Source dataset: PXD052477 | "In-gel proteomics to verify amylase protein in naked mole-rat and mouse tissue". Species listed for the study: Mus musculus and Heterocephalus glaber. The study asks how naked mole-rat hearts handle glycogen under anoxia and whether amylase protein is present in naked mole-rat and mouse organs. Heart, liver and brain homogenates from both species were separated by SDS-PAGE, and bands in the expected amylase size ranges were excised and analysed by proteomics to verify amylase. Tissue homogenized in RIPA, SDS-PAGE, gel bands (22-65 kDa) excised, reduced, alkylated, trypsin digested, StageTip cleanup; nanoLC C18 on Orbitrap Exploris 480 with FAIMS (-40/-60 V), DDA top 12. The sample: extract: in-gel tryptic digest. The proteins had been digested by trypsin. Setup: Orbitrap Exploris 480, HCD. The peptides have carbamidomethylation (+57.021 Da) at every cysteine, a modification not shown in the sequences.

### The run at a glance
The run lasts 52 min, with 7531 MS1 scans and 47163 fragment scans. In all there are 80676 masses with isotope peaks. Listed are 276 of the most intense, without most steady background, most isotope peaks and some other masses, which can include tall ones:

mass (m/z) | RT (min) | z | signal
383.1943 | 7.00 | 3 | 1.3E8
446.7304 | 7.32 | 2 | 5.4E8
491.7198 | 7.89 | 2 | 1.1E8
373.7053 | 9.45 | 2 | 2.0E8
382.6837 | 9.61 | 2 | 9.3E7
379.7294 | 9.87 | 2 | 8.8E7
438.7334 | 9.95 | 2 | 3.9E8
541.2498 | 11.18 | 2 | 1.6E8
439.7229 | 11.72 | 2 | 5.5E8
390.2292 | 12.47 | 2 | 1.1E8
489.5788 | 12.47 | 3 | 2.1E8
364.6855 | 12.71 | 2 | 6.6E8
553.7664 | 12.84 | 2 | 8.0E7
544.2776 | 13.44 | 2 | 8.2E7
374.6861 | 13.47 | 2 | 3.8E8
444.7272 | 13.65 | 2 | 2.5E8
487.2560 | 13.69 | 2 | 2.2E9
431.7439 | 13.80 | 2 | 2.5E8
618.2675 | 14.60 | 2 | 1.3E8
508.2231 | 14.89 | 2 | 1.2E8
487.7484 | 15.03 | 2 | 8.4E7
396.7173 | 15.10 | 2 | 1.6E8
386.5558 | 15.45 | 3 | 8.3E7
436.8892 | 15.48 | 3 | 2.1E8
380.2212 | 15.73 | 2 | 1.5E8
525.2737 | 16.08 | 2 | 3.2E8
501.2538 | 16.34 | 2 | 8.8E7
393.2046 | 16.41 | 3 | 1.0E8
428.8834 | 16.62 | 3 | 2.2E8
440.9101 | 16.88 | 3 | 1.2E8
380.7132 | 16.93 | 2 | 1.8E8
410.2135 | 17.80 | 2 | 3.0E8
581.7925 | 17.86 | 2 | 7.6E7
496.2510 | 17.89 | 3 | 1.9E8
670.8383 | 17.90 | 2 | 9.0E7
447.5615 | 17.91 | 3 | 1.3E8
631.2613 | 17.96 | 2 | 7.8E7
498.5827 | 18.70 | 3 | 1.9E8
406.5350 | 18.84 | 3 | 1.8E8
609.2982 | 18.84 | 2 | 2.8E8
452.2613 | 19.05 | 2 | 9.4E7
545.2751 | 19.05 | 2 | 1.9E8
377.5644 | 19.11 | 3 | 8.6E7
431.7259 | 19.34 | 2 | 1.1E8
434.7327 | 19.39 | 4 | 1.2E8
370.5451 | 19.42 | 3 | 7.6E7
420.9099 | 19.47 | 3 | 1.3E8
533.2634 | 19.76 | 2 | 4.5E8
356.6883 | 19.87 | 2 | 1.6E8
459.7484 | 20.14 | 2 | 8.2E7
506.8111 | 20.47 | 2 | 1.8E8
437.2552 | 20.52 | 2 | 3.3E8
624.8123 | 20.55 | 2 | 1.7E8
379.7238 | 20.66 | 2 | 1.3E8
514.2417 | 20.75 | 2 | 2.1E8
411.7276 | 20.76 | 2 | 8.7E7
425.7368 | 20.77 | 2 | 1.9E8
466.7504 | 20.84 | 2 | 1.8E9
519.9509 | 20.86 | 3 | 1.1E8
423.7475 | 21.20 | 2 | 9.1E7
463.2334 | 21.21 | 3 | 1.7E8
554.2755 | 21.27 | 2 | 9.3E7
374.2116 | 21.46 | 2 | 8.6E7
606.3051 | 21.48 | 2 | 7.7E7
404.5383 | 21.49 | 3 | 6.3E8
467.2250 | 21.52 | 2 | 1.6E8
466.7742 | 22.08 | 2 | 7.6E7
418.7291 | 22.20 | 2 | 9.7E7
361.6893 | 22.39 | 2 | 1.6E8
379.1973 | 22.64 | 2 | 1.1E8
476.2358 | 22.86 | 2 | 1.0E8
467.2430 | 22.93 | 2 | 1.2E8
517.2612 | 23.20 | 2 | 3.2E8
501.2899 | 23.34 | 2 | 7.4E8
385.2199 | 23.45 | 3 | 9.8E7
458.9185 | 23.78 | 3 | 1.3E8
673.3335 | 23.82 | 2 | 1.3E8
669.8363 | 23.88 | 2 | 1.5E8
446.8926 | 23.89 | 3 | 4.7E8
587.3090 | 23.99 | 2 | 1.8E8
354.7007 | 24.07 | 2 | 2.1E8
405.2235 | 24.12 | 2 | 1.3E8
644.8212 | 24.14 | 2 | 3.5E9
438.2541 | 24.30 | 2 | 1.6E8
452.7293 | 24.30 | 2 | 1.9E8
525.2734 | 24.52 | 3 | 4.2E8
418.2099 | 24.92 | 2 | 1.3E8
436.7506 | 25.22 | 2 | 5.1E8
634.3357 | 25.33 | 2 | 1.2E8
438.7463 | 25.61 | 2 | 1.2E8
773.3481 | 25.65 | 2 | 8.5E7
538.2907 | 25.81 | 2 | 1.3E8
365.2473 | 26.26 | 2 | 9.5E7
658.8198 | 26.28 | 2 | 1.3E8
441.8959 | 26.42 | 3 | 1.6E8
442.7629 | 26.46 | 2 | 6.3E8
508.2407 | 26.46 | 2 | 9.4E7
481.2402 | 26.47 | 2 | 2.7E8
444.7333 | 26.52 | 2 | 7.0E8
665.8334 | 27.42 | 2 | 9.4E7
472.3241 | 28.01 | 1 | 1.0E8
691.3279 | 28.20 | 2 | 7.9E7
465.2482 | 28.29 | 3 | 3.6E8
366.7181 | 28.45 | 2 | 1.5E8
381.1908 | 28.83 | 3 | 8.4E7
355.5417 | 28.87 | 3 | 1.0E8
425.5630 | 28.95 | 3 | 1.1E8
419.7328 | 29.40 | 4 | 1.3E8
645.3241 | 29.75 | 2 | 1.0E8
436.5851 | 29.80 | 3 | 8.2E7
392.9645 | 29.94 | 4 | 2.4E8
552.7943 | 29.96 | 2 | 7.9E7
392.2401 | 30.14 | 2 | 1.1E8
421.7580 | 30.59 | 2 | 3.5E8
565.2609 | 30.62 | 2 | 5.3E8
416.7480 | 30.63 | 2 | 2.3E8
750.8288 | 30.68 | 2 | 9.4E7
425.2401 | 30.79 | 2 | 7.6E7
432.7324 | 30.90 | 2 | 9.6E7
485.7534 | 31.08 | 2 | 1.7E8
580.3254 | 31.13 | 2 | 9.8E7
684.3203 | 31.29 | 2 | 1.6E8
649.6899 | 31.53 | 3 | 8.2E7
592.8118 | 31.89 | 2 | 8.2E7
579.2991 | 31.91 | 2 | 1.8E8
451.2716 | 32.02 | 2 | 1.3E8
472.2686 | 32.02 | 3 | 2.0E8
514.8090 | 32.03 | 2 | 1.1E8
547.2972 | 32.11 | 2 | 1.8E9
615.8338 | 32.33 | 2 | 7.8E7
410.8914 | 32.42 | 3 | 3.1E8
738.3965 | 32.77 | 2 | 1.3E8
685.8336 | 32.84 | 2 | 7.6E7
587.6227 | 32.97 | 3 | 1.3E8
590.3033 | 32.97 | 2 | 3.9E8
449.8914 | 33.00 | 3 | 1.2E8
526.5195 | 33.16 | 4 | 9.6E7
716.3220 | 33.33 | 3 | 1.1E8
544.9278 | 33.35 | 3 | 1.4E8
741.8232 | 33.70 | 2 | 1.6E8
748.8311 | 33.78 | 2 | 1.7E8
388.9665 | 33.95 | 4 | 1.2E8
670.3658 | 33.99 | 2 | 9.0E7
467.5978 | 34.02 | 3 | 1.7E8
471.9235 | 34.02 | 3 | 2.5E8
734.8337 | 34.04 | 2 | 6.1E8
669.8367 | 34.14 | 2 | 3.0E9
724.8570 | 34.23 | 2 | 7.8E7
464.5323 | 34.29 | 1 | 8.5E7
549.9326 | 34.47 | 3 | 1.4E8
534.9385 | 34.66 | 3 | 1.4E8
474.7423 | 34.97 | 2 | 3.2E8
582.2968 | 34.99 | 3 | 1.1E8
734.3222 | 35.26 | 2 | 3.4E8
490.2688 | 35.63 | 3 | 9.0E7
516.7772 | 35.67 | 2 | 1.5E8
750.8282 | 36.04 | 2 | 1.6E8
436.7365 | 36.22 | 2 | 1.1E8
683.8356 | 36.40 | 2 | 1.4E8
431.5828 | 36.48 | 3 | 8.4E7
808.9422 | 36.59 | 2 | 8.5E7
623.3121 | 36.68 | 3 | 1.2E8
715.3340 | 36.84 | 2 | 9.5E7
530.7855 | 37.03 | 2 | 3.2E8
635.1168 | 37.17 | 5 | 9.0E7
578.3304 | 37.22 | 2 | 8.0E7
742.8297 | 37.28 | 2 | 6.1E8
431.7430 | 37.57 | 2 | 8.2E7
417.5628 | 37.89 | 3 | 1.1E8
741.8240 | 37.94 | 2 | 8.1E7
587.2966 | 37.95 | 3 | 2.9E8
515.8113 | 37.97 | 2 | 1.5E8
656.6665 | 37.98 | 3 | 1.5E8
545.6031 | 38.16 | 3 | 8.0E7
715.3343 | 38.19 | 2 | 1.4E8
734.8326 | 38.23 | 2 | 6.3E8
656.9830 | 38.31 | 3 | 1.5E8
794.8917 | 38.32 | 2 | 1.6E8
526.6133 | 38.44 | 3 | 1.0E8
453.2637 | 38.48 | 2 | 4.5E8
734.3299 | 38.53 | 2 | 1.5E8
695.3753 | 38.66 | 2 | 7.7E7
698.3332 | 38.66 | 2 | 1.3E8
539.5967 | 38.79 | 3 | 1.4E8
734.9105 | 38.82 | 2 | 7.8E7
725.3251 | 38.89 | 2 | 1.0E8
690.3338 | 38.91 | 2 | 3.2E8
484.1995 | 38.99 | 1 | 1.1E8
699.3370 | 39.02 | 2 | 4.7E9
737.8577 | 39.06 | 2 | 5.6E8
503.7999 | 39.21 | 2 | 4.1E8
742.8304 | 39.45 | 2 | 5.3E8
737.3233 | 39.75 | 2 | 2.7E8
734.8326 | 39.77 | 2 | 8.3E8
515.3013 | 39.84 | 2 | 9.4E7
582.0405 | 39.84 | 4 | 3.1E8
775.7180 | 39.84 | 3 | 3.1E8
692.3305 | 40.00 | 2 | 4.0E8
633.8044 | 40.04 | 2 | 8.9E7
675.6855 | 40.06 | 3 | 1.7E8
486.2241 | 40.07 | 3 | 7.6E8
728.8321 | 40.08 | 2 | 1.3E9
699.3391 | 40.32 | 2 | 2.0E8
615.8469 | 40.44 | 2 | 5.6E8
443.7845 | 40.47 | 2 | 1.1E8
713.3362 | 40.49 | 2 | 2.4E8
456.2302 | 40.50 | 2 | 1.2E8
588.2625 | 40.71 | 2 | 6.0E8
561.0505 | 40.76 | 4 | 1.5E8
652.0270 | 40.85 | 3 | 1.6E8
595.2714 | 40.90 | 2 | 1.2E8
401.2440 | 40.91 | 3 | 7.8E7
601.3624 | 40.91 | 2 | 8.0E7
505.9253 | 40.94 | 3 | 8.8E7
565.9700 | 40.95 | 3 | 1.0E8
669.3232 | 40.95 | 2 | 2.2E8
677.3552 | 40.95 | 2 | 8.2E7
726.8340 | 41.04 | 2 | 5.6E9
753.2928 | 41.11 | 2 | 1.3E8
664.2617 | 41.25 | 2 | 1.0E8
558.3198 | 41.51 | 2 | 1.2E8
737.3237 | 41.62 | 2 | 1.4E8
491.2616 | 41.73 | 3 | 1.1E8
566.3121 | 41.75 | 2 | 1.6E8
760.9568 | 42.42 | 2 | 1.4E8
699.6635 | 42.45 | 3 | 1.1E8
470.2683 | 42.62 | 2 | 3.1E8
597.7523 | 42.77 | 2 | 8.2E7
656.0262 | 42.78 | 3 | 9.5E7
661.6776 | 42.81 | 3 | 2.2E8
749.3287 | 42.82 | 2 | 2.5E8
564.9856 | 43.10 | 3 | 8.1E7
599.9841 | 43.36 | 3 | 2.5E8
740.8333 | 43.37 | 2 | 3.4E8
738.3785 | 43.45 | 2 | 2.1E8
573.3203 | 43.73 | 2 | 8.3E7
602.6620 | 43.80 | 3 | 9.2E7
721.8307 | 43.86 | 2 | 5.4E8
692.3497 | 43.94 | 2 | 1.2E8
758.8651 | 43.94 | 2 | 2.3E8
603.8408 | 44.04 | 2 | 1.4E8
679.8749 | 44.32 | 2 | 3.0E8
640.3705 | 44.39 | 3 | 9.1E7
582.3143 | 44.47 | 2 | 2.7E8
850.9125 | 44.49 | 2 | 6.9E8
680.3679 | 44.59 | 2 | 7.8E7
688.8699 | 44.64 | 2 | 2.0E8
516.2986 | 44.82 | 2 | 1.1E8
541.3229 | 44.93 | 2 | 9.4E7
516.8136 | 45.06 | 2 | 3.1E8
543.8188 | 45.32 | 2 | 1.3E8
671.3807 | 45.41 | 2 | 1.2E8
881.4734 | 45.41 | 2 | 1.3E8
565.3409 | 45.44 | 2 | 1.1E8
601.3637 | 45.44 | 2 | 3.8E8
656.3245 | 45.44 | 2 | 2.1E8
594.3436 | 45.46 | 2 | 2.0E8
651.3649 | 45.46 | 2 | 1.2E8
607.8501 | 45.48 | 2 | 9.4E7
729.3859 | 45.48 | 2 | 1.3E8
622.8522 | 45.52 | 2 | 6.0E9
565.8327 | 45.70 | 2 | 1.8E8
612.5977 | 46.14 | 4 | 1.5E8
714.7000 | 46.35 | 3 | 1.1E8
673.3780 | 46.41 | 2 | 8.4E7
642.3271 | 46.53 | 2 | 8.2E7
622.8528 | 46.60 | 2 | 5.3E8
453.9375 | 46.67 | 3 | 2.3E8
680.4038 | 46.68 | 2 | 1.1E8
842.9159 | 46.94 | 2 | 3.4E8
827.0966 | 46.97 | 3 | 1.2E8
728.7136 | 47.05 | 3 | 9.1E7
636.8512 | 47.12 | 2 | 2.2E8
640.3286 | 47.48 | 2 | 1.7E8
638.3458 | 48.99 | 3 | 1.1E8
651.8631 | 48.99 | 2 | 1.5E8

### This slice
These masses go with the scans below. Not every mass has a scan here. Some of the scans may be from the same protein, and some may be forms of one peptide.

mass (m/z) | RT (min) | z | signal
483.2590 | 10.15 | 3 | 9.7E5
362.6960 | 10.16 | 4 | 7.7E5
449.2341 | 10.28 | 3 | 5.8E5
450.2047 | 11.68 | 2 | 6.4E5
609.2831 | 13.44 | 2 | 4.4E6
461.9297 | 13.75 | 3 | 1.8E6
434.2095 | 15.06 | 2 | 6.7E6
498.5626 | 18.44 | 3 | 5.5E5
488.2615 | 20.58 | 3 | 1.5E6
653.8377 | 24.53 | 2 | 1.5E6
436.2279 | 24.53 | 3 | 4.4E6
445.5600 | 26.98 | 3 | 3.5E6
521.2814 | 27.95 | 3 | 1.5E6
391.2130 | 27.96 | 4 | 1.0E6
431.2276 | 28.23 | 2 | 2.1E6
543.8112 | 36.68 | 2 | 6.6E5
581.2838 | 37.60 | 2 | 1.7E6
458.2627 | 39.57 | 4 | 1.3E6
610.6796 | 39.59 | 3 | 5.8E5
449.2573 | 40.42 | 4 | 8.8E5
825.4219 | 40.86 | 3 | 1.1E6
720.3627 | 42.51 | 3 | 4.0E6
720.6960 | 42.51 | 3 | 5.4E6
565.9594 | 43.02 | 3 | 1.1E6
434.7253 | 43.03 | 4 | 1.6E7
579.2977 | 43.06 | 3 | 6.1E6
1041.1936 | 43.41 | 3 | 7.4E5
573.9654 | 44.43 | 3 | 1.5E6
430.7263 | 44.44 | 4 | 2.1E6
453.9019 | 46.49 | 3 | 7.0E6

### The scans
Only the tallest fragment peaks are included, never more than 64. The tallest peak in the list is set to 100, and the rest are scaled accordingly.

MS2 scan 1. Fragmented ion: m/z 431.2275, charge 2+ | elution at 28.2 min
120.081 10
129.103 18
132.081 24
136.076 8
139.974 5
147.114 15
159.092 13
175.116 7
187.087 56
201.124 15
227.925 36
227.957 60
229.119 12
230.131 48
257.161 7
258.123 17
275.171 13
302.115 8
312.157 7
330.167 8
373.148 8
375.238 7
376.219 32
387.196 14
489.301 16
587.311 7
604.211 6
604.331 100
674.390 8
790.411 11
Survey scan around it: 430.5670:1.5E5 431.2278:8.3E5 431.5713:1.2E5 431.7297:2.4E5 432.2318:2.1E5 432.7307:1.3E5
Annotation:
y1 +K	147.114
y2 +Q	275.171
y3 +T	376.219
y4 +I	489.301
y5 +D	604.331
y6 +W	790.411
b2 +AW	258.123
b3 +D	373.148
y1-H2O	129.103
y2-H2O	257.161
y5-NH3	587.311
y6-NH3^2	387.196
a2	230.131
int DI-CO	201.124
int DI	229.119
int WD	302.115
int DIT-H2O	312.157
int DIT	330.167
imm(W)	159.092
Proposed sequence: AWDITQK [99%]
From: Alpha-1,4 glucan phosphorylase (GW7_00231, G5BLN4, Heterocephalus glaber)

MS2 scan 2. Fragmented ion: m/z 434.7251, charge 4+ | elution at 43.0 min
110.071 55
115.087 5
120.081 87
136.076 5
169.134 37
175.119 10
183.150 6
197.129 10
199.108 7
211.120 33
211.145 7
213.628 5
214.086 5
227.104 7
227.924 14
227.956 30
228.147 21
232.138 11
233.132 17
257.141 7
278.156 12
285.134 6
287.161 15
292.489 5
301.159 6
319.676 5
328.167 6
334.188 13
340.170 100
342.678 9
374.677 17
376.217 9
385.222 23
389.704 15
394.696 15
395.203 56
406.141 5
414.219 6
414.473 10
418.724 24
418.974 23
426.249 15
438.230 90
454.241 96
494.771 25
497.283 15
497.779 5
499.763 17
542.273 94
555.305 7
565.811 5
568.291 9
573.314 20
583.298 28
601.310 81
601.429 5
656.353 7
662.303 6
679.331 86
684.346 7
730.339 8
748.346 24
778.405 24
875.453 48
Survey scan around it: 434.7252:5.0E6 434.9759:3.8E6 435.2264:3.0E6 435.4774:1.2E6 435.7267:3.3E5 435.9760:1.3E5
Annotation:
y1 +R	175.119
y2 +G	232.138
y3 +Y	395.203
y4 +F	542.273
y5 +H	679.331
y5^2	340.170
y6 +V	778.405
y6^2	389.704
y7 +P	875.453
y7^2	438.230
y7^3	292.489
y8^2 +L	494.771
y9^2 +M[Oxidation]	568.291
b2 +AR	228.147
b4 +PE	454.241
b5 +F	601.310
b5^2	301.159
b6 +M[Oxidation]	748.346
b6^2	374.677
y5-NH3	662.303
b2-NH3	211.120
b5-H2O	583.298
b6-CH4SO	684.346
b6-H2O	730.339
a4	426.249
a5	573.314
p-CH4SO^4	418.724
int PV-CO	169.134
int LP-CO	183.150
int PV	197.129
int PE-CO	199.108
int LP	211.145
int PE	227.104
int HF-CO	257.141
int HF	285.134
int PVH	334.188
imm(H)	110.071
imm(F)	120.081
imm(Y)	136.076
p-CH4SO^4+i	418.974
Proposed sequence: ARPEFM[Oxidation]LPVHFYGR [99%]
From: Alpha-1,4 glucan phosphorylase (GW7_00231, G5BLN4, Heterocephalus glaber)

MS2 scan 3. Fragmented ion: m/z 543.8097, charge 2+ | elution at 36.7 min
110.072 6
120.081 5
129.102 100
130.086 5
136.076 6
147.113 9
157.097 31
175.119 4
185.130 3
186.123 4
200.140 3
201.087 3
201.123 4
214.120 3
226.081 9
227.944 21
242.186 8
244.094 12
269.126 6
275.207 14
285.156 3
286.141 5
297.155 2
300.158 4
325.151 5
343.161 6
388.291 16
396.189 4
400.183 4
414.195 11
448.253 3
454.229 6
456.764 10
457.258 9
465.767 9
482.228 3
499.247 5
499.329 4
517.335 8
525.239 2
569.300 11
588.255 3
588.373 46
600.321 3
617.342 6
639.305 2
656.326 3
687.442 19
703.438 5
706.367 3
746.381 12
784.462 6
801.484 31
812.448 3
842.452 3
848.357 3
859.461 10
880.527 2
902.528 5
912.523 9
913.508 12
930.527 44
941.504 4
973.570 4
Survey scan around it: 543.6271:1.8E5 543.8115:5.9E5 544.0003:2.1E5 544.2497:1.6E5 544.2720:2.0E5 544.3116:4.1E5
Annotation:
y1 +K	147.113
y2 +K	275.207
y3 +L	388.291
y4 +E	517.335
y5 +A	588.373
y6 +V	687.442
y7 +N	801.484
y8 +E	930.527
y8^2	465.767
b2 +GV	157.097
b3 +E	286.141
b4 +N	400.183
b5 +V	499.247
y1-NH3	130.086
y4-H2O	499.329
y7-NH3	784.462
y8-H2O	912.523
y8-NH3	913.508
y8-H2O^2	456.764
y8-NH3^2	457.258
b5-NH3	482.228
a2	129.102
int NV-CO	186.123
int AE	201.087
int NV	214.120
int EN-H2O	226.081
int LK	242.186
int EN	244.094
int NVA	285.156
int VAE	300.158
int VEN-H2O	325.151
int VEN	343.161
Proposed sequence: GVENVAELKK [99%]
From: Alpha-1,4 glucan phosphorylase (GW7_00231, G5BLN4, Heterocephalus glaber)

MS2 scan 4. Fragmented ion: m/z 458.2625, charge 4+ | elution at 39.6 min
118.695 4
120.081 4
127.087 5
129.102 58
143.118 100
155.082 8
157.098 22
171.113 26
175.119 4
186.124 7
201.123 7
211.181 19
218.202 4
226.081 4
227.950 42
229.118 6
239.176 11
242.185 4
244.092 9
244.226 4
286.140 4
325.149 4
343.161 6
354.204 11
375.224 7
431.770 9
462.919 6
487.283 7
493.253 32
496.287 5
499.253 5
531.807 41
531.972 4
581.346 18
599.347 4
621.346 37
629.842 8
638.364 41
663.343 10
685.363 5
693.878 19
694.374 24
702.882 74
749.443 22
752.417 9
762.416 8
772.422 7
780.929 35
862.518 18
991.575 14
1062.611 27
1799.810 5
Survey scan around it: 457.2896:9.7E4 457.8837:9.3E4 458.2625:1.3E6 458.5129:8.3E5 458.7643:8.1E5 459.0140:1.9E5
Annotation:
y1 +R	175.119
y4 +GFN	493.253
y5 +K	621.346
y6 +K	749.443
y6^2	375.224
y7 +L	862.518
y7^2	431.770
y8 +E	991.575
y8^2	496.287
y9 +A	1062.611
y9^2	531.807
y10^2 +V	581.346
y11^2 +N	638.364
y12^2 +E	702.882
y13^2 +V	752.417
y14^2 +G	780.929
b2 +GI	171.113
y8-H2O^2	487.283
y11-NH3^2	629.842
y12-H2O^2	693.878
y12-NH3^2	694.374
y14-NH3^2	772.422
a2	143.118
a3	242.185
int VG-CO	129.102
int VG	157.098
int KG	186.124
int VE-CO	201.123
int EN-H2O	226.081
int VE	229.118
int EN	244.092
int GVE	286.140
int VEN-H2O	325.149
int VEN	343.161
imm(F)	120.081
Proposed sequence: GIVGVENVAELKKGFNR [99%]
From: Alpha-1,4 glucan phosphorylase (GW7_00231, G5BLN4, Heterocephalus glaber)

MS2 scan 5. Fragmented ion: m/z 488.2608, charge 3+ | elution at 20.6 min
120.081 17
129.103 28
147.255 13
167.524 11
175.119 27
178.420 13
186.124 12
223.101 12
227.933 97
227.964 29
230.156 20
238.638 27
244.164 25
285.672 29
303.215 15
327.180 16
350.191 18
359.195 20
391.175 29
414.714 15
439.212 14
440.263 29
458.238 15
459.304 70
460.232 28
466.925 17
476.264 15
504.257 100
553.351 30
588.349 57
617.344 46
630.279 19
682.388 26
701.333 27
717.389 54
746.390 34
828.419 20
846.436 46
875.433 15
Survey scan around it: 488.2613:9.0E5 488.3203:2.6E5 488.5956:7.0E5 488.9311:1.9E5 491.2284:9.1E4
Annotation:
y1 +R	175.119
y2 +K	303.215
y4 +GV	459.304
y4^2	230.156
y5 +E	588.349
y6 +E	717.389
y6^2	359.195
y7 +E	846.436
b3 +RM[Oxidation]S	391.175
b4 +L	504.257
b5 +I	617.344
b6 +E	746.390
b7 +E	875.433
y5-H2O^2	285.672
y6-H2O^2	350.191
y7-H2O	828.419
y7-H2O^2	414.714
b3-CH4SO	327.180
b4-CH4SO	440.263
b6-CH4SO	682.388
a4	476.264
p-CH4SO^3	466.925
Proposed sequence: RM[Oxidation]SLIEEEGVKR [99%]
From: Alpha-1,4 glucan phosphorylase (GW7_00231, G5BLN4, Heterocephalus glaber)

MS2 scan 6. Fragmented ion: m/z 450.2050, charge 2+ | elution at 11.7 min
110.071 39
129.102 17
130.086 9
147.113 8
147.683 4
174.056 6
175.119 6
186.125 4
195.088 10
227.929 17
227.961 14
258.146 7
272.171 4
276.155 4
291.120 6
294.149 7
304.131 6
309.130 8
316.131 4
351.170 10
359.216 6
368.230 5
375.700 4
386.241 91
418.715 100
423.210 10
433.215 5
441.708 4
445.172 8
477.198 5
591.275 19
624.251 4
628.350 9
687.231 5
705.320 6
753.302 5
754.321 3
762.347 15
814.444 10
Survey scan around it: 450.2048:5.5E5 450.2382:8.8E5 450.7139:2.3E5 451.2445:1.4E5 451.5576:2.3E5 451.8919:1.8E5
Annotation:
y1 +K	147.113
y2 +E	276.155
y4 +PW[Dioxidation]	591.275
y5 +N	705.320
y6 +G	762.347
b2 +HG	195.088
b3 +N	309.130
b5 +PW[Dioxidation]	624.251
b6 +E	753.302
y1-H2O	129.102
y1-NH3	130.086
y2-H2O	258.146
y3-NH3	477.198
b3-H2O	291.120
int PW[Dioxidation]E	445.172
imm(H)	110.071
Proposed sequence: HGNPW[Dioxidation]EK [90%]
From: Alpha-1,4 glucan phosphorylase (GW7_00231, G5BLN4, Heterocephalus glaber)

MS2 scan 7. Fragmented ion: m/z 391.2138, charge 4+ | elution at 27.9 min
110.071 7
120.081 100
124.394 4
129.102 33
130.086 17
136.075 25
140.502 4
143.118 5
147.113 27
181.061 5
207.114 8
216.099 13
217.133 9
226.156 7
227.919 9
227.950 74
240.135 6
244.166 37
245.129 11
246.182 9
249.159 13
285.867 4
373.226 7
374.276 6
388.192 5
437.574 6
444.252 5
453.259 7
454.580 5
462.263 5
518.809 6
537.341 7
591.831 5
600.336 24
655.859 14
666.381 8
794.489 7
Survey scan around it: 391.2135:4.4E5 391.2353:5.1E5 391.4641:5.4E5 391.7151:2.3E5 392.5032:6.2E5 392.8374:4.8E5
Annotation:
y1 +K	147.113
y2 +V	246.182
y3 +K	374.276
y4 +Y	537.341
y5 +E	666.381
y7^2 +EK	462.263
y8^2 +L	518.809
y9^2 +Y	600.336
y1-H2O	129.102
y1-NH3	130.086
y7-H2O^2	453.259
y9-NH3^2	591.831
y10-NH3^2	655.859
a2	207.114
int SQ	216.099
imm(F)	120.081
imm(Y)	136.075
Proposed sequence: FSQYLEKEYKVK [99%]
From: Alpha-1,4 glucan phosphorylase (GW7_00231, G5BLN4, Heterocephalus glaber)

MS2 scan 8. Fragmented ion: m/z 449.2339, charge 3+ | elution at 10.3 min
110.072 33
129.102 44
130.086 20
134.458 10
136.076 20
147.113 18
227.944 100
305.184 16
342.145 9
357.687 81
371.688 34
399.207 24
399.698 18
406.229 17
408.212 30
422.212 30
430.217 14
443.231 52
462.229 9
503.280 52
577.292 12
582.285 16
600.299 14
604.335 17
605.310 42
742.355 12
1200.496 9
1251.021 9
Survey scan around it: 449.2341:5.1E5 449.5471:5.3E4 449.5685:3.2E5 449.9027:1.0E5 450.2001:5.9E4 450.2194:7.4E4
Annotation:
y1 +K	147.113
y3 +GT	305.184
y4 +T	406.229
y6 +TP	604.335
b5	605.310
b6^2 +H	371.688
b7^2 +T	422.212
b11^2	600.299
y1-H2O	129.102
y1-NH3	130.086
b8-NH3^2	462.229
p-H2O^3	443.231
imm(H)	110.072
imm(Y)	136.076
Proposed sequence: YGRVEHTPTGTK [99%]
From: Alpha-1,4 glucan phosphorylase (GW7_00231, G5BLN4, Heterocephalus glaber)

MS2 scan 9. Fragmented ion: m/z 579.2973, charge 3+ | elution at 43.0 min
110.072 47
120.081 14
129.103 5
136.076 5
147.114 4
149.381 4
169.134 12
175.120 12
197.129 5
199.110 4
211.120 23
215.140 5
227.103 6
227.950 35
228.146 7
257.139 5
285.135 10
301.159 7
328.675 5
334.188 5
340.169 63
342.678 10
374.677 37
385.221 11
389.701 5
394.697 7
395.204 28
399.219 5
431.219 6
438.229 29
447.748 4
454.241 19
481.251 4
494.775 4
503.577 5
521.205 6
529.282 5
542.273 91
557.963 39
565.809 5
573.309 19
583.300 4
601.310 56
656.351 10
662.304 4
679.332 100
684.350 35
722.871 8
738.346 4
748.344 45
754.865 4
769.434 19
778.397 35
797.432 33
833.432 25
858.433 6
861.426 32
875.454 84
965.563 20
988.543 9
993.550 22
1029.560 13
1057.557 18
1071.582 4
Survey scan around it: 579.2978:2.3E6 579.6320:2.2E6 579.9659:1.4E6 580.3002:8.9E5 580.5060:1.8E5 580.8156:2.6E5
The same neutral mass as scan 2, at another charge and at about the same time. Recurring here: scan 2's y4, y5, y5^2, y6, y6^2, y7, y7^2 and y8^2.
Annotation:
y1 +R	175.120
y3 +YG	395.204
y4 +F	542.273
y5 +H	679.332
y5^2	340.169
y6 +V	778.397
y6^2	389.701
y7 +P	875.454
y7^2	438.229
y8 +L	988.543
y8^2	494.775
y12^2	754.865
b2 +AR	228.146
b4 +PE	454.241
b5 +F	601.310
b5^2	301.159
b6 +M[Oxidation]	748.344
b6^2	374.677
b7 +L	861.426
b7^2	431.219
b9 +PV	1057.557
b9^2	529.282
y5-NH3	662.304
y7-NH3	858.433
y9-CH4SO	1071.582
y12-CH4SO^2	722.871
b2-NH3	211.120
b5-H2O	583.300
b6-CH4SO	684.350
b7-CH4SO	797.432
b9-CH4SO	993.550
a7	833.432
a9	1029.560
p-CH4SO^3	557.963
int PV-CO	169.134
int PV	197.129
int PE-CO	199.110
int PE	227.103
int HF-CO	257.139
int HF	285.135
int PVH	334.188
int PEFM[Oxidation]	521.205
imm(H)	110.072
imm(F)	120.081
imm(Y)	136.076
Proposed sequence: ARPEFM[Oxidation]LPVHFYGR [99%]
From: Alpha-1,4 glucan phosphorylase (GW7_00231, G5BLN4, Heterocephalus glaber)

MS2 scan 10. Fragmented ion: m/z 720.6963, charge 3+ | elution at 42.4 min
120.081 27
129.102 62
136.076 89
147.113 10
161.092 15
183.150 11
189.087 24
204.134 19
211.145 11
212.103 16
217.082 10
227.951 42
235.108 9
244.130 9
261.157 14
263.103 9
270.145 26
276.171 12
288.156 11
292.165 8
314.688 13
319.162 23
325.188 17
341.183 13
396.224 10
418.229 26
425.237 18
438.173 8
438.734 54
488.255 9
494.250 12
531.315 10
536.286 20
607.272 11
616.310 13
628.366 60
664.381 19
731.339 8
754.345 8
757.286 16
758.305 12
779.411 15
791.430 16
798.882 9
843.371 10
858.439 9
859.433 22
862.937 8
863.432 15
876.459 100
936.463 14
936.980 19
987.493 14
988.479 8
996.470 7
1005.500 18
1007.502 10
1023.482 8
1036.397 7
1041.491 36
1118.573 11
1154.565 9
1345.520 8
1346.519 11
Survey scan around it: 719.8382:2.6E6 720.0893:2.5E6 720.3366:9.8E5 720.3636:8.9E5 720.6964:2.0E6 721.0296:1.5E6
Annotation:
y1 +K	147.113
y2 +N	261.157
y4 +FQ	536.286
y5 +K	664.381
y6 +D	779.411
y7 +P	876.459
y7^2	438.734
y8 +E	1005.500
y9 +L	1118.573
y13^2	798.882
y14^2 +K	862.937
y15^2 +F	936.463
b2 +TS	189.087
b3 +V	288.156
b9	1041.491
b10 +L	1154.565
y1-H2O	129.102
y2-NH3	244.130
y7-H2O	858.439
y7-NH3	859.433
y8-H2O	987.493
y8-NH3	988.479
y8-H2O^2	494.250
b3-H2O	270.145
b9-H2O	1023.482
a2	161.092
int SE	217.082
int FS	235.108
int DF	263.103
int FK	276.171
int PDK	341.183
int PDKF	488.255
int PDKFQ	616.310
imm(F)	120.081
y14^2+i	863.432
Proposed sequence: TSVFKDFSELEPDKFQNK as its M+1 isotope [99%]
From: Alpha-1,4 glucan phosphorylase (GW7_00231, G5BLN4, Heterocephalus glaber)

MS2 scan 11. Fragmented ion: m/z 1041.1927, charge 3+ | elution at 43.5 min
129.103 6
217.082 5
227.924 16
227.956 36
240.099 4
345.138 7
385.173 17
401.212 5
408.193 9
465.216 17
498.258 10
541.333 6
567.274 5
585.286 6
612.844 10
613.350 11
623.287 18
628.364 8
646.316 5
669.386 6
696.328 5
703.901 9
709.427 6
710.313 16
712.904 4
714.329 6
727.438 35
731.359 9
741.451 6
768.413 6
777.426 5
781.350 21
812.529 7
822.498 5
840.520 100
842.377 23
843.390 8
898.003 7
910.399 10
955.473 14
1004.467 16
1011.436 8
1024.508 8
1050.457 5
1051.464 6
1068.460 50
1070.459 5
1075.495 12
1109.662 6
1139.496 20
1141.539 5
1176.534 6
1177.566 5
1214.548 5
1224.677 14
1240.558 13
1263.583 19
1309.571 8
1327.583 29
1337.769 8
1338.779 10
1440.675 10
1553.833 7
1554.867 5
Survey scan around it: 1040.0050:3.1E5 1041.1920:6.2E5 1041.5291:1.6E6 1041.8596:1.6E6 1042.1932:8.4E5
Annotation:
y3 +NM[Oxidation]K	408.193
y4 +G	465.216
y6 +GT	623.287
y7 +S	710.313
y8 +A	781.350
y9 +E	910.399
y10 +T	1011.436
y11 +G	1068.460
y12 +A	1139.496
y13 +T	1240.558
y14 +S	1327.583
y15 +I	1440.675
y23^2	1141.539
b6	628.364
b7 +V	727.438
b8 +I	840.520
b11 +PAT	1109.662
b12 +D	1224.677
b12^2	612.844
b13 +L	1337.769
b13^2	669.386
b14^2 +S	712.904
b15 +E	1553.833
b15^2	777.426
b17^2 +QI	898.003
y1-H2O	129.103
y4-CH4SO	401.212
y7-CH4SO	646.316
y11-CH4SO	1004.467
y11-H2O	1050.457
y14-CH4SO	1263.583
y14-H2O	1309.571
b7-H2O	709.427
b8-H2O	822.498
b14-H2O^2	703.901
b15-H2O^2	768.413
a8	812.529
int TD	217.082
int PATD	385.173
int PATDL	498.258
int PATDLS	585.286
b12^2+i	613.350
y11-H2O+i	1051.464
b13+i	1338.779
Proposed sequence: VSLAEKVIPATDLSEQISTAGTEASGTGNM[Oxidation]K [99%]
From: Alpha-1,4 glucan phosphorylase (GW7_00231, G5BLN4, Heterocephalus glaber)

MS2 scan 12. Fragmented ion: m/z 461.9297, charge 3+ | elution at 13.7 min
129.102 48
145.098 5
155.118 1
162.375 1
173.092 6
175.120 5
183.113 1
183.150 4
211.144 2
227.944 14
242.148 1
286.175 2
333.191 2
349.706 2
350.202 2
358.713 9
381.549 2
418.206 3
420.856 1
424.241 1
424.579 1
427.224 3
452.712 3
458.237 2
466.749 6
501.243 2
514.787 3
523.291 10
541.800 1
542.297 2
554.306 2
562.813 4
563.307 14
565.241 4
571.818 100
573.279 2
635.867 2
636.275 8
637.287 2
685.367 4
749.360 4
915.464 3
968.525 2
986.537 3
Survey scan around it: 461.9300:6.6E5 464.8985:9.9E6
Annotation:
y1 +R	175.120
y5^2	358.713
y7^2 +TD	466.749
y8^2 +L	523.291
y9^2 +P	571.818
y9^3	381.549
y10^2 +K	635.867
b2 +[Acetyl]-AK	242.148
y5-H2O^2	349.706
y5-NH3^2	350.202
y7-NH3	915.464
y7-NH3^2	458.237
y9-H2O^2	562.813
y9-NH3^2	563.307
int PL-CO	183.150
int PL	211.144
Proposed sequence: [Acetyl]-AKPLTDQEKRR [99%]
From: Alpha-1,4 glucan phosphorylase (GW7_00231, G5BLN4, Heterocephalus glaber)
Probable co-eluting peptide: TALAM[Oxidation]GADR/2 at m/z 461.23, with b2 173.092, b3 286.175, y4 418.206, y5 565.241, y6 636.275, y7 749.360

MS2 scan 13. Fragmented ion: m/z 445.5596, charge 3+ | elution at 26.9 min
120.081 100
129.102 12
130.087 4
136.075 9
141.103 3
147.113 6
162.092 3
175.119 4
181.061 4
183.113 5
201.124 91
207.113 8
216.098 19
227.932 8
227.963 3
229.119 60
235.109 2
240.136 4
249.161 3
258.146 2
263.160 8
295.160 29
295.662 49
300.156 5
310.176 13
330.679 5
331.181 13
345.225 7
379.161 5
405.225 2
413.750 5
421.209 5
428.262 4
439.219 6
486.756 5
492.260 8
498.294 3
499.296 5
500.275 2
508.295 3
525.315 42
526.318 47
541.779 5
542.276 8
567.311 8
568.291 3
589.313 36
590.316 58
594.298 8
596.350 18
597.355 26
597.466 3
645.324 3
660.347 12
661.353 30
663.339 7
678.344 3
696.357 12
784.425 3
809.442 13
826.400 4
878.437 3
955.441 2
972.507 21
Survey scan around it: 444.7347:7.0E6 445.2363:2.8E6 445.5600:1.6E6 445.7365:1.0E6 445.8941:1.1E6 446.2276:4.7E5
Compared with scan 7, the neutral mass is about 227.17 Da lighter. The peaks in common include that scan's y1. Shifted by that mass, divided by the ion's charge: scan 7's y4 to 310.176 (y2 here), y5 to 439.219 (y3 here), y8^2 to 405.225 (y6^2 here), y9^2 to 486.756 (y7^2 here).
Annotation:
y1 +K	147.113
y2 +Y	310.176
y3 +E	439.219
y4 +K	567.311
y5 +E	696.357
y6 +L	809.442
y6^2	405.225
y7 +Y	972.507
y7^2	486.756
y9^2 +SQ	594.298
b2 +FS	235.109
y1-H2O	129.102
y1-NH3	130.087
y3-H2O	421.209
y5-H2O	678.344
y8-H2O^2	541.779
y8-NH3^2	542.276
b7-H2O	878.437
a2	207.113
int SQY	379.161
int LEKE	500.275
imm(F)	120.081
imm(Y)	136.075
Proposed sequence: FSQYLEKEYK [99%]
From: Alpha-1,4 glucan phosphorylase (GW7_00231, G5BLN4, Heterocephalus glaber)

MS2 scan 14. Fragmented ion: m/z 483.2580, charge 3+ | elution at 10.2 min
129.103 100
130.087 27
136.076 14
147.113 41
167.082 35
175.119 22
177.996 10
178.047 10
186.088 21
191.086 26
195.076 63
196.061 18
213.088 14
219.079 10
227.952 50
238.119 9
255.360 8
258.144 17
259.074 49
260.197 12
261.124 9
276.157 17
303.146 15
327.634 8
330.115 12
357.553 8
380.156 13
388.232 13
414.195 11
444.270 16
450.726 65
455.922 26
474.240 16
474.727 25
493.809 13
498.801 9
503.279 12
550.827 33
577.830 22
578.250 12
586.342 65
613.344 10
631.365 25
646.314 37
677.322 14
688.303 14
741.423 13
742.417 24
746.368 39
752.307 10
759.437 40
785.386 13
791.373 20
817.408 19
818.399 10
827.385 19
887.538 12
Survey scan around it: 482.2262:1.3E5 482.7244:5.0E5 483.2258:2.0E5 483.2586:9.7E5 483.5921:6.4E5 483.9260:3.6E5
Annotation:
y1 +K	147.113
y2 +L	260.197
y6	759.437
y7 +K	887.538
y7^2	444.270
y8^2 +V	493.809
y9^2 +N	550.827
y10^2 +A	586.342
y1-H2O	129.103
y1-NH3	130.087
y6-H2O	741.423
y6-NH3	742.417
y10-NH3^2	577.830
b2-CH4SO	213.088
b2-H2O	259.074
b3-H2O	330.115
Proposed sequence: EM[Oxidation]ANVKQENKLK [99%]
From: Alpha-1,4 glucan phosphorylase (GW7_00231, G5BLN4, Heterocephalus glaber)

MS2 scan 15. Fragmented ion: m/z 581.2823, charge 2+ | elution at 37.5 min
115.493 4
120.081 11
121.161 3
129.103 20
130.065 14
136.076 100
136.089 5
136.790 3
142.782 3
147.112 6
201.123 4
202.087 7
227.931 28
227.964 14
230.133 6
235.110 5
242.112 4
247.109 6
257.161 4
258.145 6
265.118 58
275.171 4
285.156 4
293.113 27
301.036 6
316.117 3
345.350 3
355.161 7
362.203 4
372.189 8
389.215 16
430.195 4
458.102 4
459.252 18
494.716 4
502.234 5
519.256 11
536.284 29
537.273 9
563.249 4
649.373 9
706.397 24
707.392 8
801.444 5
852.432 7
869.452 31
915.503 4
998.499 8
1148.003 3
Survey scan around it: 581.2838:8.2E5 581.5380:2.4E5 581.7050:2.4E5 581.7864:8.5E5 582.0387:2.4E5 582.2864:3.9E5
Annotation:
y1 +K	147.112
y2 +Q	275.171
y3 +N	389.215
y4 +F	536.284
y5 +I	649.373
y6 +G	706.397
y7 +Y	869.452
y8 +E	998.499
b2 +YE	293.113
y1-H2O	129.103
y2-H2O	257.161
y2-NH3	258.145
y3-NH3	372.189
y4-NH3	519.256
y7-NH3	852.432
a2	265.118
imm(F)	120.081
imm(Y)	136.076
Proposed sequence: YEYGIFNQK [99%]
From: Alpha-1,4 glucan phosphorylase (GW7_00231, G5BLN4, Heterocephalus glaber)

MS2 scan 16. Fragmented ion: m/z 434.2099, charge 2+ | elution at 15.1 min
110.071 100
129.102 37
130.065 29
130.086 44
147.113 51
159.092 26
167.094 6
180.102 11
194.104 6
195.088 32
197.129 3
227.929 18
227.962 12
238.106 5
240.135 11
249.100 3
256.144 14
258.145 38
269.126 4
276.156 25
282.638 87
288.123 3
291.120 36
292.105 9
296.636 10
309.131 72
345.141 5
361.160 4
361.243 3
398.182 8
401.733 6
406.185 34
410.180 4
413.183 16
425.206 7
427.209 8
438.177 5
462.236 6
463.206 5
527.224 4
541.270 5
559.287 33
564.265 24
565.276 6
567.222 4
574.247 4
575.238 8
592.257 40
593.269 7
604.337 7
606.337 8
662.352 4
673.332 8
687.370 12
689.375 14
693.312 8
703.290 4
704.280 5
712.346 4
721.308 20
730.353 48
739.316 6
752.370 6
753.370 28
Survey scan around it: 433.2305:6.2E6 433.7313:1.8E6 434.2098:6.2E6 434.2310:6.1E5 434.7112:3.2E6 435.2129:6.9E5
Against scan 6, this peptide measures about 31.99 Da lighter. Recurring here: scan 6's b2, b3, y1 and y2. Moved by the same mass: that scan's b6 to 721.308, y4 to 559.287, y5 to 673.332, y6 to 730.353.
Annotation:
y1 +K	147.113
y2 +E	276.156
y3 +W	462.236
y4 +P	559.287
y5 +N	673.332
y6 +G	730.353
b2 +HG	195.088
b3 +N	309.131
b4 +P	406.185
b5^2 +W	296.636
b6 +E	721.308
b6^2	361.160
y1-H2O	129.102
y1-NH3	130.086
y2-H2O	258.145
y6-H2O	712.346
b3-H2O	291.120
b3-NH3	292.105
b5-NH3	575.238
b5-NH3^2	288.123
b6-H2O	703.290
b6-NH3	704.280
a2	167.094
a6	693.312
p-H2O^2	425.206
int GNP	269.126
int NPW	398.182
int PWE	413.183
int NPWE	527.224
imm(H)	110.071
imm(W)	159.092
Proposed sequence: HGNPWEK [99%]
From: Alpha-1,4 glucan phosphorylase (GW7_00231, G5BLN4, Heterocephalus glaber)

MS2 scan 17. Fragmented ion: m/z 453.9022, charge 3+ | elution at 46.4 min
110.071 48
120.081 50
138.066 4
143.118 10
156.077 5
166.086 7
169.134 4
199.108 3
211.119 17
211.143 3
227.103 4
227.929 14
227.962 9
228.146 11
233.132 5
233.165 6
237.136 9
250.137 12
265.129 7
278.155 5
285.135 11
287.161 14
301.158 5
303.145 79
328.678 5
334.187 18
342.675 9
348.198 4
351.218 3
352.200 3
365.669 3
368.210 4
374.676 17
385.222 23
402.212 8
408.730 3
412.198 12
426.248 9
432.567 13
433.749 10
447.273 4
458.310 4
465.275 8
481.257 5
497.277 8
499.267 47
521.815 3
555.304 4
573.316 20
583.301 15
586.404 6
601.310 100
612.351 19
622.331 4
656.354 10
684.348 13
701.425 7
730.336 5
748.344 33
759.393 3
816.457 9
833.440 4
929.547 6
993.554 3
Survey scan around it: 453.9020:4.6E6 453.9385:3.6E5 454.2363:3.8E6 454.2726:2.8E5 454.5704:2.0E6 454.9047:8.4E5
Compared with scan 9, the neutral mass is about 376.19 Da lighter. Shared peaks include that scan's b2, b5, b5^2, b6 and b6^2. Moved by the same mass, divided by the ion's charge: scan 9's y4 to 166.086 (y1 here), y5 to 303.145 (y2 here), y6 to 402.212 (y3 here), y7 to 499.267 (y4 here), y7^2 to 250.137 (y4^2 here).
Annotation:
y1 +F	166.086
y2 +H	303.145
y3 +V	402.212
y4 +P	499.267
y4^2	250.137
y5 +L	612.351
y6 +M[Oxidation]	759.393
b2 +AR	228.146
b5 +PEF	601.310
b5^2	301.158
b6 +M[Oxidation]	748.344
b6^2	374.676
y2-H2O	285.135
y4-H2O	481.257
b2-NH3	211.119
b5-H2O	583.301
b6-CH4SO	684.348
b6-H2O	730.336
b6-H2O^2	365.669
b9-CH4SO	993.554
a5	573.316
p-CH4SO^3	432.567
int PE-CO	199.108
int LP	211.143
int PE	227.103
int VH	237.136
int PVH	334.187
int LPVH	447.273
imm(H)	110.071
imm(F)	120.081
Proposed sequence: ARPEFM[Oxidation]LPVHF [99%]
From: Alpha-1,4 glucan phosphorylase (GW7_00231, G5BLN4, Heterocephalus glaber)

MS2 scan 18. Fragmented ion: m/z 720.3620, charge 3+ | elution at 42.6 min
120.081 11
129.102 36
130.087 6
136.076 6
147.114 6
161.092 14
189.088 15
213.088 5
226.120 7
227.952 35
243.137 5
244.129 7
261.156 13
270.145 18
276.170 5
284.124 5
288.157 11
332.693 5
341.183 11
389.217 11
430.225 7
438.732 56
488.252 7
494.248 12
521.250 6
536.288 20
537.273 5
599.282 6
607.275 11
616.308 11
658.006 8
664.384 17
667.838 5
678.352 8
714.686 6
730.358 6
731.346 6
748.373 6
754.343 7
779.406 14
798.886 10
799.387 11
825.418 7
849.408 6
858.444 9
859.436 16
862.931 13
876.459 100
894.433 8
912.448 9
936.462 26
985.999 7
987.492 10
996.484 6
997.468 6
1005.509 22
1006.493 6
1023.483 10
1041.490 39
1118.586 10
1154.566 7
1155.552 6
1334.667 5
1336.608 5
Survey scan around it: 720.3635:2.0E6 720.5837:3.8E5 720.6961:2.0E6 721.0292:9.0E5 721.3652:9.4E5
Annotation:
y1 +K	147.114
y2 +N	261.156
y3 +Q	389.217
y4 +F	536.288
y5 +K	664.384
y5^2	332.693
y6 +D	779.406
y7 +P	876.459
y7^2	438.732
y8 +E	1005.509
y9 +L	1118.586
y11 +SE	1334.667
y11^2	667.838
y13^2 +DF	798.886
y14^2 +K	862.931
y15^2 +F	936.462
y16^2 +V	985.999
b2 +TS	189.088
b3 +V	288.157
b6 +FKD	678.352
b7 +F	825.418
b8 +S	912.448
b9 +E	1041.490
b9^2	521.250
b10 +L	1154.566
y1-H2O	129.102
y1-NH3	130.087
y2-NH3	244.129
y7-H2O	858.444
y7-NH3	859.436
y7-NH3^2	430.225
y8-H2O	987.492
y8-H2O^2	494.248
b3-H2O	270.145
b8-H2O	894.433
b9-H2O	1023.483
a2	161.092
p-NH3^3	714.686
int PD	213.088
int EL	243.137
int FK	276.170
int PDK	341.183
int PDKF	488.252
int PDKFQ	616.308
int PDKFQN	730.358
imm(F)	120.081
y13^2+i	799.387
Proposed sequence: TSVFKDFSELEPDKFQNK [99%]
From: Alpha-1,4 glucan phosphorylase (GW7_00231, G5BLN4, Heterocephalus glaber)

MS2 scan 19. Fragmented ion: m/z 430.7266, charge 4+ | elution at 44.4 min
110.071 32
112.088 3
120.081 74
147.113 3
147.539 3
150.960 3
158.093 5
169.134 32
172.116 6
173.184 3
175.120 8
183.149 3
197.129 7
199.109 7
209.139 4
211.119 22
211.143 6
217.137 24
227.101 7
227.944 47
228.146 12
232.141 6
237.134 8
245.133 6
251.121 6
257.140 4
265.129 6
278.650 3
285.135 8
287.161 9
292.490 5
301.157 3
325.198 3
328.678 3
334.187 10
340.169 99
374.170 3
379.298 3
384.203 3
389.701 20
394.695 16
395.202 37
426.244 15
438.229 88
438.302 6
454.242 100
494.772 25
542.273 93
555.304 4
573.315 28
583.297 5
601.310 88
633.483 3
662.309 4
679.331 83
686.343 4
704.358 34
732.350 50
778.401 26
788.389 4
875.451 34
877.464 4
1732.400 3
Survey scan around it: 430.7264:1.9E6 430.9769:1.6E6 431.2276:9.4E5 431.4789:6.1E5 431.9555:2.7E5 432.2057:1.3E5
Against scan 9, this peptide measures about 15.99 Da lighter. Recurring here: that scan's y4, y5, y5^2, y6, y6^2, y7, y7^2 and y8^2. Shifted by that mass: that scan's b6 to 732.350.
Annotation:
y1 +R	175.120
y2 +G	232.141
y3 +Y	395.202
y4 +F	542.273
y5 +H	679.331
y5^2	340.169
y6 +V	778.401
y6^2	389.701
y7 +P	875.451
y7^2	438.229
y7^3	292.490
y8^2 +L	494.772
b2 +AR	228.146
b3 +P	325.198
b4 +E	454.242
b5 +F	601.310
b5^2	301.157
b6 +M	732.350
y1-NH3	158.093
y5-NH3	662.309
b2-NH3	211.119
b5-H2O	583.297
a4	426.244
a5	573.315
a6	704.358
int PV-CO	169.134
int LP-CO	183.149
int PV	197.129
int PE-CO	199.109
int VH-CO	209.139
int LP	211.143
int ML-CO	217.137
int PE	227.101
int VH	237.134
int ML	245.133
int HF-CO	257.140
int HF	285.135
int PVH	334.187
int PEF	374.170
int VHF	384.203
imm(H)	110.071
imm(R-NH3)	112.088
imm(F)	120.081
Proposed sequence: ARPEFMLPVHFYGR [99%]
From: Alpha-1,4 glucan phosphorylase (GW7_00231, G5BLN4, Heterocephalus glaber)

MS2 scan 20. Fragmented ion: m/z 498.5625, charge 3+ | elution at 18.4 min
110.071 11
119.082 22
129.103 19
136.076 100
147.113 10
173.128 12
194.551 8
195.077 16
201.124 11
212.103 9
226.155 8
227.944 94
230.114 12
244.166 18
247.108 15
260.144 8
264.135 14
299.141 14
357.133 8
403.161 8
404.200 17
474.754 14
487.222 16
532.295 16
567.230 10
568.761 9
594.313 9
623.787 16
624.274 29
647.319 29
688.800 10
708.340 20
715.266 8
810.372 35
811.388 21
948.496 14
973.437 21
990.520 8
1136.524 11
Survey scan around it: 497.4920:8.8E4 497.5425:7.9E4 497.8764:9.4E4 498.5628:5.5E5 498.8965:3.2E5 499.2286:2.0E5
Annotation:
y1 +K	147.113
y2 +P	244.166
y3 +C	404.200
y4 +K	532.295
y5 +D	647.319
y6 +Y	810.372
y7 +Y	973.437
y7^2	487.222
y8 +Y	1136.524
y8^2	568.761
b2 +TQ	230.114
y1-H2O	129.103
y2-H2O	226.155
y9-H2O^2	623.787
y9-NH3^2	624.274
b2-H2O	212.103
imm(Y)	136.076
Proposed sequence: TQQYYYDKCPK [99%]
From: Alpha-1,4 glucan phosphorylase (GW7_00231, G5BLN4, Heterocephalus glaber)

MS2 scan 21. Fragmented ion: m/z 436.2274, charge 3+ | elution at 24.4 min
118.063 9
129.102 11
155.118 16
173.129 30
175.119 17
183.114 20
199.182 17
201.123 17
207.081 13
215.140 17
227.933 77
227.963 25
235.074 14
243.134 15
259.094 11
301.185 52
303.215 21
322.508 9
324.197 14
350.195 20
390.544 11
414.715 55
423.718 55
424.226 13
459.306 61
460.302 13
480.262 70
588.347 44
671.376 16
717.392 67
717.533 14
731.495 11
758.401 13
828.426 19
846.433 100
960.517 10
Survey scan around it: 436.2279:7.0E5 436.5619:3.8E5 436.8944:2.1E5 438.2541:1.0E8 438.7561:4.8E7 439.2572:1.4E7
Compared with scan 5, the neutral mass is about 156.10 Da lighter. Shared peaks include that scan's y1, y2, y4, y5, y6 and y7. Shifted by that mass: that scan's b3 to 235.074 (b2 here).
Annotation:
y1 +R	175.119
y2 +K	303.215
y4 +GV	459.306
y5 +E	588.347
y6 +E	717.392
y7 +E	846.433
y7^2	423.718
y8^2 +I	480.262
b2 +M[Oxidation]S	235.074
y6-H2O^2	350.195
y7-H2O	828.426
y7-H2O^2	414.715
a2	207.081
int SL-CO	173.129
int SL-H2O	183.114
int SL	201.123
int IE-CO	215.140
int IE	243.134
int EE	259.094
Proposed sequence: M[Oxidation]SLIEEEGVKR [99%]
From: Alpha-1,4 glucan phosphorylase (GW7_00231, G5BLN4, Heterocephalus glaber)

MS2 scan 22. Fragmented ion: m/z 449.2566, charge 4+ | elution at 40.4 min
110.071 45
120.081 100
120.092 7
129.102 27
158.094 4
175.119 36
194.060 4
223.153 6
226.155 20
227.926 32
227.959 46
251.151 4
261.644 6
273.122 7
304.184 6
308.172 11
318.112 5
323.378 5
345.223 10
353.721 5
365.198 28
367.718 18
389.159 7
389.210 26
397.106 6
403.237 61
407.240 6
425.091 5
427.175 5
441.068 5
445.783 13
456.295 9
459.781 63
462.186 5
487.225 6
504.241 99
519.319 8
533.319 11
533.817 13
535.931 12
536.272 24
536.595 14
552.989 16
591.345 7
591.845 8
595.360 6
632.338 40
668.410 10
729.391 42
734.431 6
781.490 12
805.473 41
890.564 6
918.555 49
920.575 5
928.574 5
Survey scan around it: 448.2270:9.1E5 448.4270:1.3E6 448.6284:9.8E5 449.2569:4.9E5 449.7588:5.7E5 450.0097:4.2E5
Annotation:
y1 +R	175.119
y3 +VD	389.210
y4 +D	504.241
y5 +K	632.338
y6 +P	729.391
y6^2	365.198
y14^3	552.989
b2 +HL	251.151
b4^2 +DR	261.644
b6 +IV	734.431
b6^2	367.718
b7 +A	805.473
b7^2	403.237
b8 +L	918.555
b8^2	459.781
b9^2 +F	533.319
y1-NH3	158.094
y2-NH3	273.122
a2	223.153
a8	890.564
int PK	226.155
imm(H)	110.071
imm(F)	120.081
b9^2+i	533.817
Proposed sequence: HLDRIVALFPKDVDR [99%]
From: Alpha-1,4 glucan phosphorylase (GW7_00231, G5BLN4, Heterocephalus glaber)

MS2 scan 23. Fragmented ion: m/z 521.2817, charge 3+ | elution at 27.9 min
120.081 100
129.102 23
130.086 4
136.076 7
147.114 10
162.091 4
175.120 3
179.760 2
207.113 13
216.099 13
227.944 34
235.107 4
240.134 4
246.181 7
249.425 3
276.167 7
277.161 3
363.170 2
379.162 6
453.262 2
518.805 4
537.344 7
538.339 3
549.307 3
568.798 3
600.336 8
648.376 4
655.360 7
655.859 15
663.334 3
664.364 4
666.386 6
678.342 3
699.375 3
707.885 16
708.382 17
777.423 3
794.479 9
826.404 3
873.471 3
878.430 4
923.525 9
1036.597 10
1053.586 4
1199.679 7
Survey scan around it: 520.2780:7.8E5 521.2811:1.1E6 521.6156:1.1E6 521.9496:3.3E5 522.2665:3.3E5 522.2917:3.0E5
The same neutral mass as scan 7, in a different charge state and at about the same time. The peaks in common include scan 7's y1, y2, y4, y5, y8^2 and y9^2.
Annotation:
y1 +K	147.114
y2 +V	246.181
y4 +YK	537.344
y5 +E	666.386
y6 +K	794.479
y7 +E	923.525
y8 +L	1036.597
y8^2	518.805
y9 +Y	1199.679
y9^2	600.336
y10^2 +Q	664.364
y11^2 +S	707.885
b2 +FS	235.107
b3 +Q	363.170
y1-H2O	129.102
y1-NH3	130.086
y5-H2O	648.376
y7-H2O^2	453.262
y10-H2O^2	655.360
y10-NH3^2	655.859
y11-NH3^2	699.375
b7-H2O	878.430
a2	207.113
int SQ	216.099
int SQY	379.162
int KEYK	549.307
imm(F)	120.081
imm(Y)	136.076
y11^2+i	708.382
Proposed sequence: FSQYLEKEYKVK [99%]
From: Alpha-1,4 glucan phosphorylase (GW7_00231, G5BLN4, Heterocephalus glaber)

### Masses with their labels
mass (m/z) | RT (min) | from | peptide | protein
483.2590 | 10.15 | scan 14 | EM[Oxidation]ANVKQENKLK | Alpha-1,4 glucan phosphorylase (G5BLN4)
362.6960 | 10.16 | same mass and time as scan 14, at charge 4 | EM[Oxidation]ANVKQENKLK | Alpha-1,4 glucan phosphorylase (G5BLN4)
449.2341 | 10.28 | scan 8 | YGRVEHTPTGTK | Alpha-1,4 glucan phosphorylase (G5BLN4)
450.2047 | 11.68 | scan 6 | HGNPW[Dioxidation]EK | Alpha-1,4 glucan phosphorylase (G5BLN4)
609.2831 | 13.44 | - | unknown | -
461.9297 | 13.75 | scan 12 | [Acetyl]-AKPLTDQEKRR | Alpha-1,4 glucan phosphorylase (G5BLN4)
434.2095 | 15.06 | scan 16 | HGNPWEK | Alpha-1,4 glucan phosphorylase (G5BLN4)
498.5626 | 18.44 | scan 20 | TQQYYYDKCPK | Alpha-1,4 glucan phosphorylase (G5BLN4)
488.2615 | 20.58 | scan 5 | RM[Oxidation]SLIEEEGVKR | Alpha-1,4 glucan phosphorylase (G5BLN4)
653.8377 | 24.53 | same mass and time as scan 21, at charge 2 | M[Oxidation]SLIEEEGVKR | Alpha-1,4 glucan phosphorylase (G5BLN4)
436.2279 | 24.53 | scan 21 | M[Oxidation]SLIEEEGVKR | Alpha-1,4 glucan phosphorylase (G5BLN4)
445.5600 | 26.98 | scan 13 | FSQYLEKEYK | Alpha-1,4 glucan phosphorylase (G5BLN4)
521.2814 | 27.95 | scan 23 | FSQYLEKEYKVK | Alpha-1,4 glucan phosphorylase (G5BLN4)
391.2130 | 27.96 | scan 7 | FSQYLEKEYKVK | Alpha-1,4 glucan phosphorylase (G5BLN4)
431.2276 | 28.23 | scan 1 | AWDITQK | Alpha-1,4 glucan phosphorylase (G5BLN4)
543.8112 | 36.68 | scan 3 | GVENVAELKK | Alpha-1,4 glucan phosphorylase (G5BLN4)
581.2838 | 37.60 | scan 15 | YEYGIFNQK | Alpha-1,4 glucan phosphorylase (G5BLN4)
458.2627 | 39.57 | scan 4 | GIVGVENVAELKKGFNR | Alpha-1,4 glucan phosphorylase (G5BLN4)
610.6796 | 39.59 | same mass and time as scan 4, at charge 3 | GIVGVENVAELKKGFNR | Alpha-1,4 glucan phosphorylase (G5BLN4)
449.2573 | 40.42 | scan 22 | HLDRIVALFPKDVDR | Alpha-1,4 glucan phosphorylase (G5BLN4)
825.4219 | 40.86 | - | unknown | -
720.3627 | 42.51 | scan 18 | TSVFKDFSELEPDKFQNK | Alpha-1,4 glucan phosphorylase (G5BLN4)
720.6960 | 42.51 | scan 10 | TSVFKDFSELEPDKFQNK as its M+1 isotope | Alpha-1,4 glucan phosphorylase (G5BLN4)
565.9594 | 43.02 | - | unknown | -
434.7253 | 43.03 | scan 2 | ARPEFM[Oxidation]LPVHFYGR | Alpha-1,4 glucan phosphorylase (G5BLN4)
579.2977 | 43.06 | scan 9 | ARPEFM[Oxidation]LPVHFYGR | Alpha-1,4 glucan phosphorylase (G5BLN4)
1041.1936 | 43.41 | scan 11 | VSLAEKVIPATDLSEQISTAGTEASGTGNM[Oxidation]K | Alpha-1,4 glucan phosphorylase (G5BLN4)
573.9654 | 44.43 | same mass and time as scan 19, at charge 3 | ARPEFMLPVHFYGR | Alpha-1,4 glucan phosphorylase (G5BLN4)
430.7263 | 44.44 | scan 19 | ARPEFMLPVHFYGR | Alpha-1,4 glucan phosphorylase (G5BLN4)
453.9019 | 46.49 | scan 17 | ARPEFM[Oxidation]LPVHF | Alpha-1,4 glucan phosphorylase (G5BLN4)

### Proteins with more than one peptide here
- Scans 1, 2, 3, 4, 5, 6, 7, 8, 9, 10, 11, 12, 13, 14, 15, 16, 17, 18, 19, 20, 21, 22 and 23: 18 peptides of Alpha-1,4 glucan phosphorylase (GW7_00231, G5BLN4, Heterocephalus glaber). These scans cover residues 2-12, 18-34, 71-81, 162-170, 186-215, 370-376, 416-430, 433-444, 471-488, 539-562 and 656-686 of its 858 residues.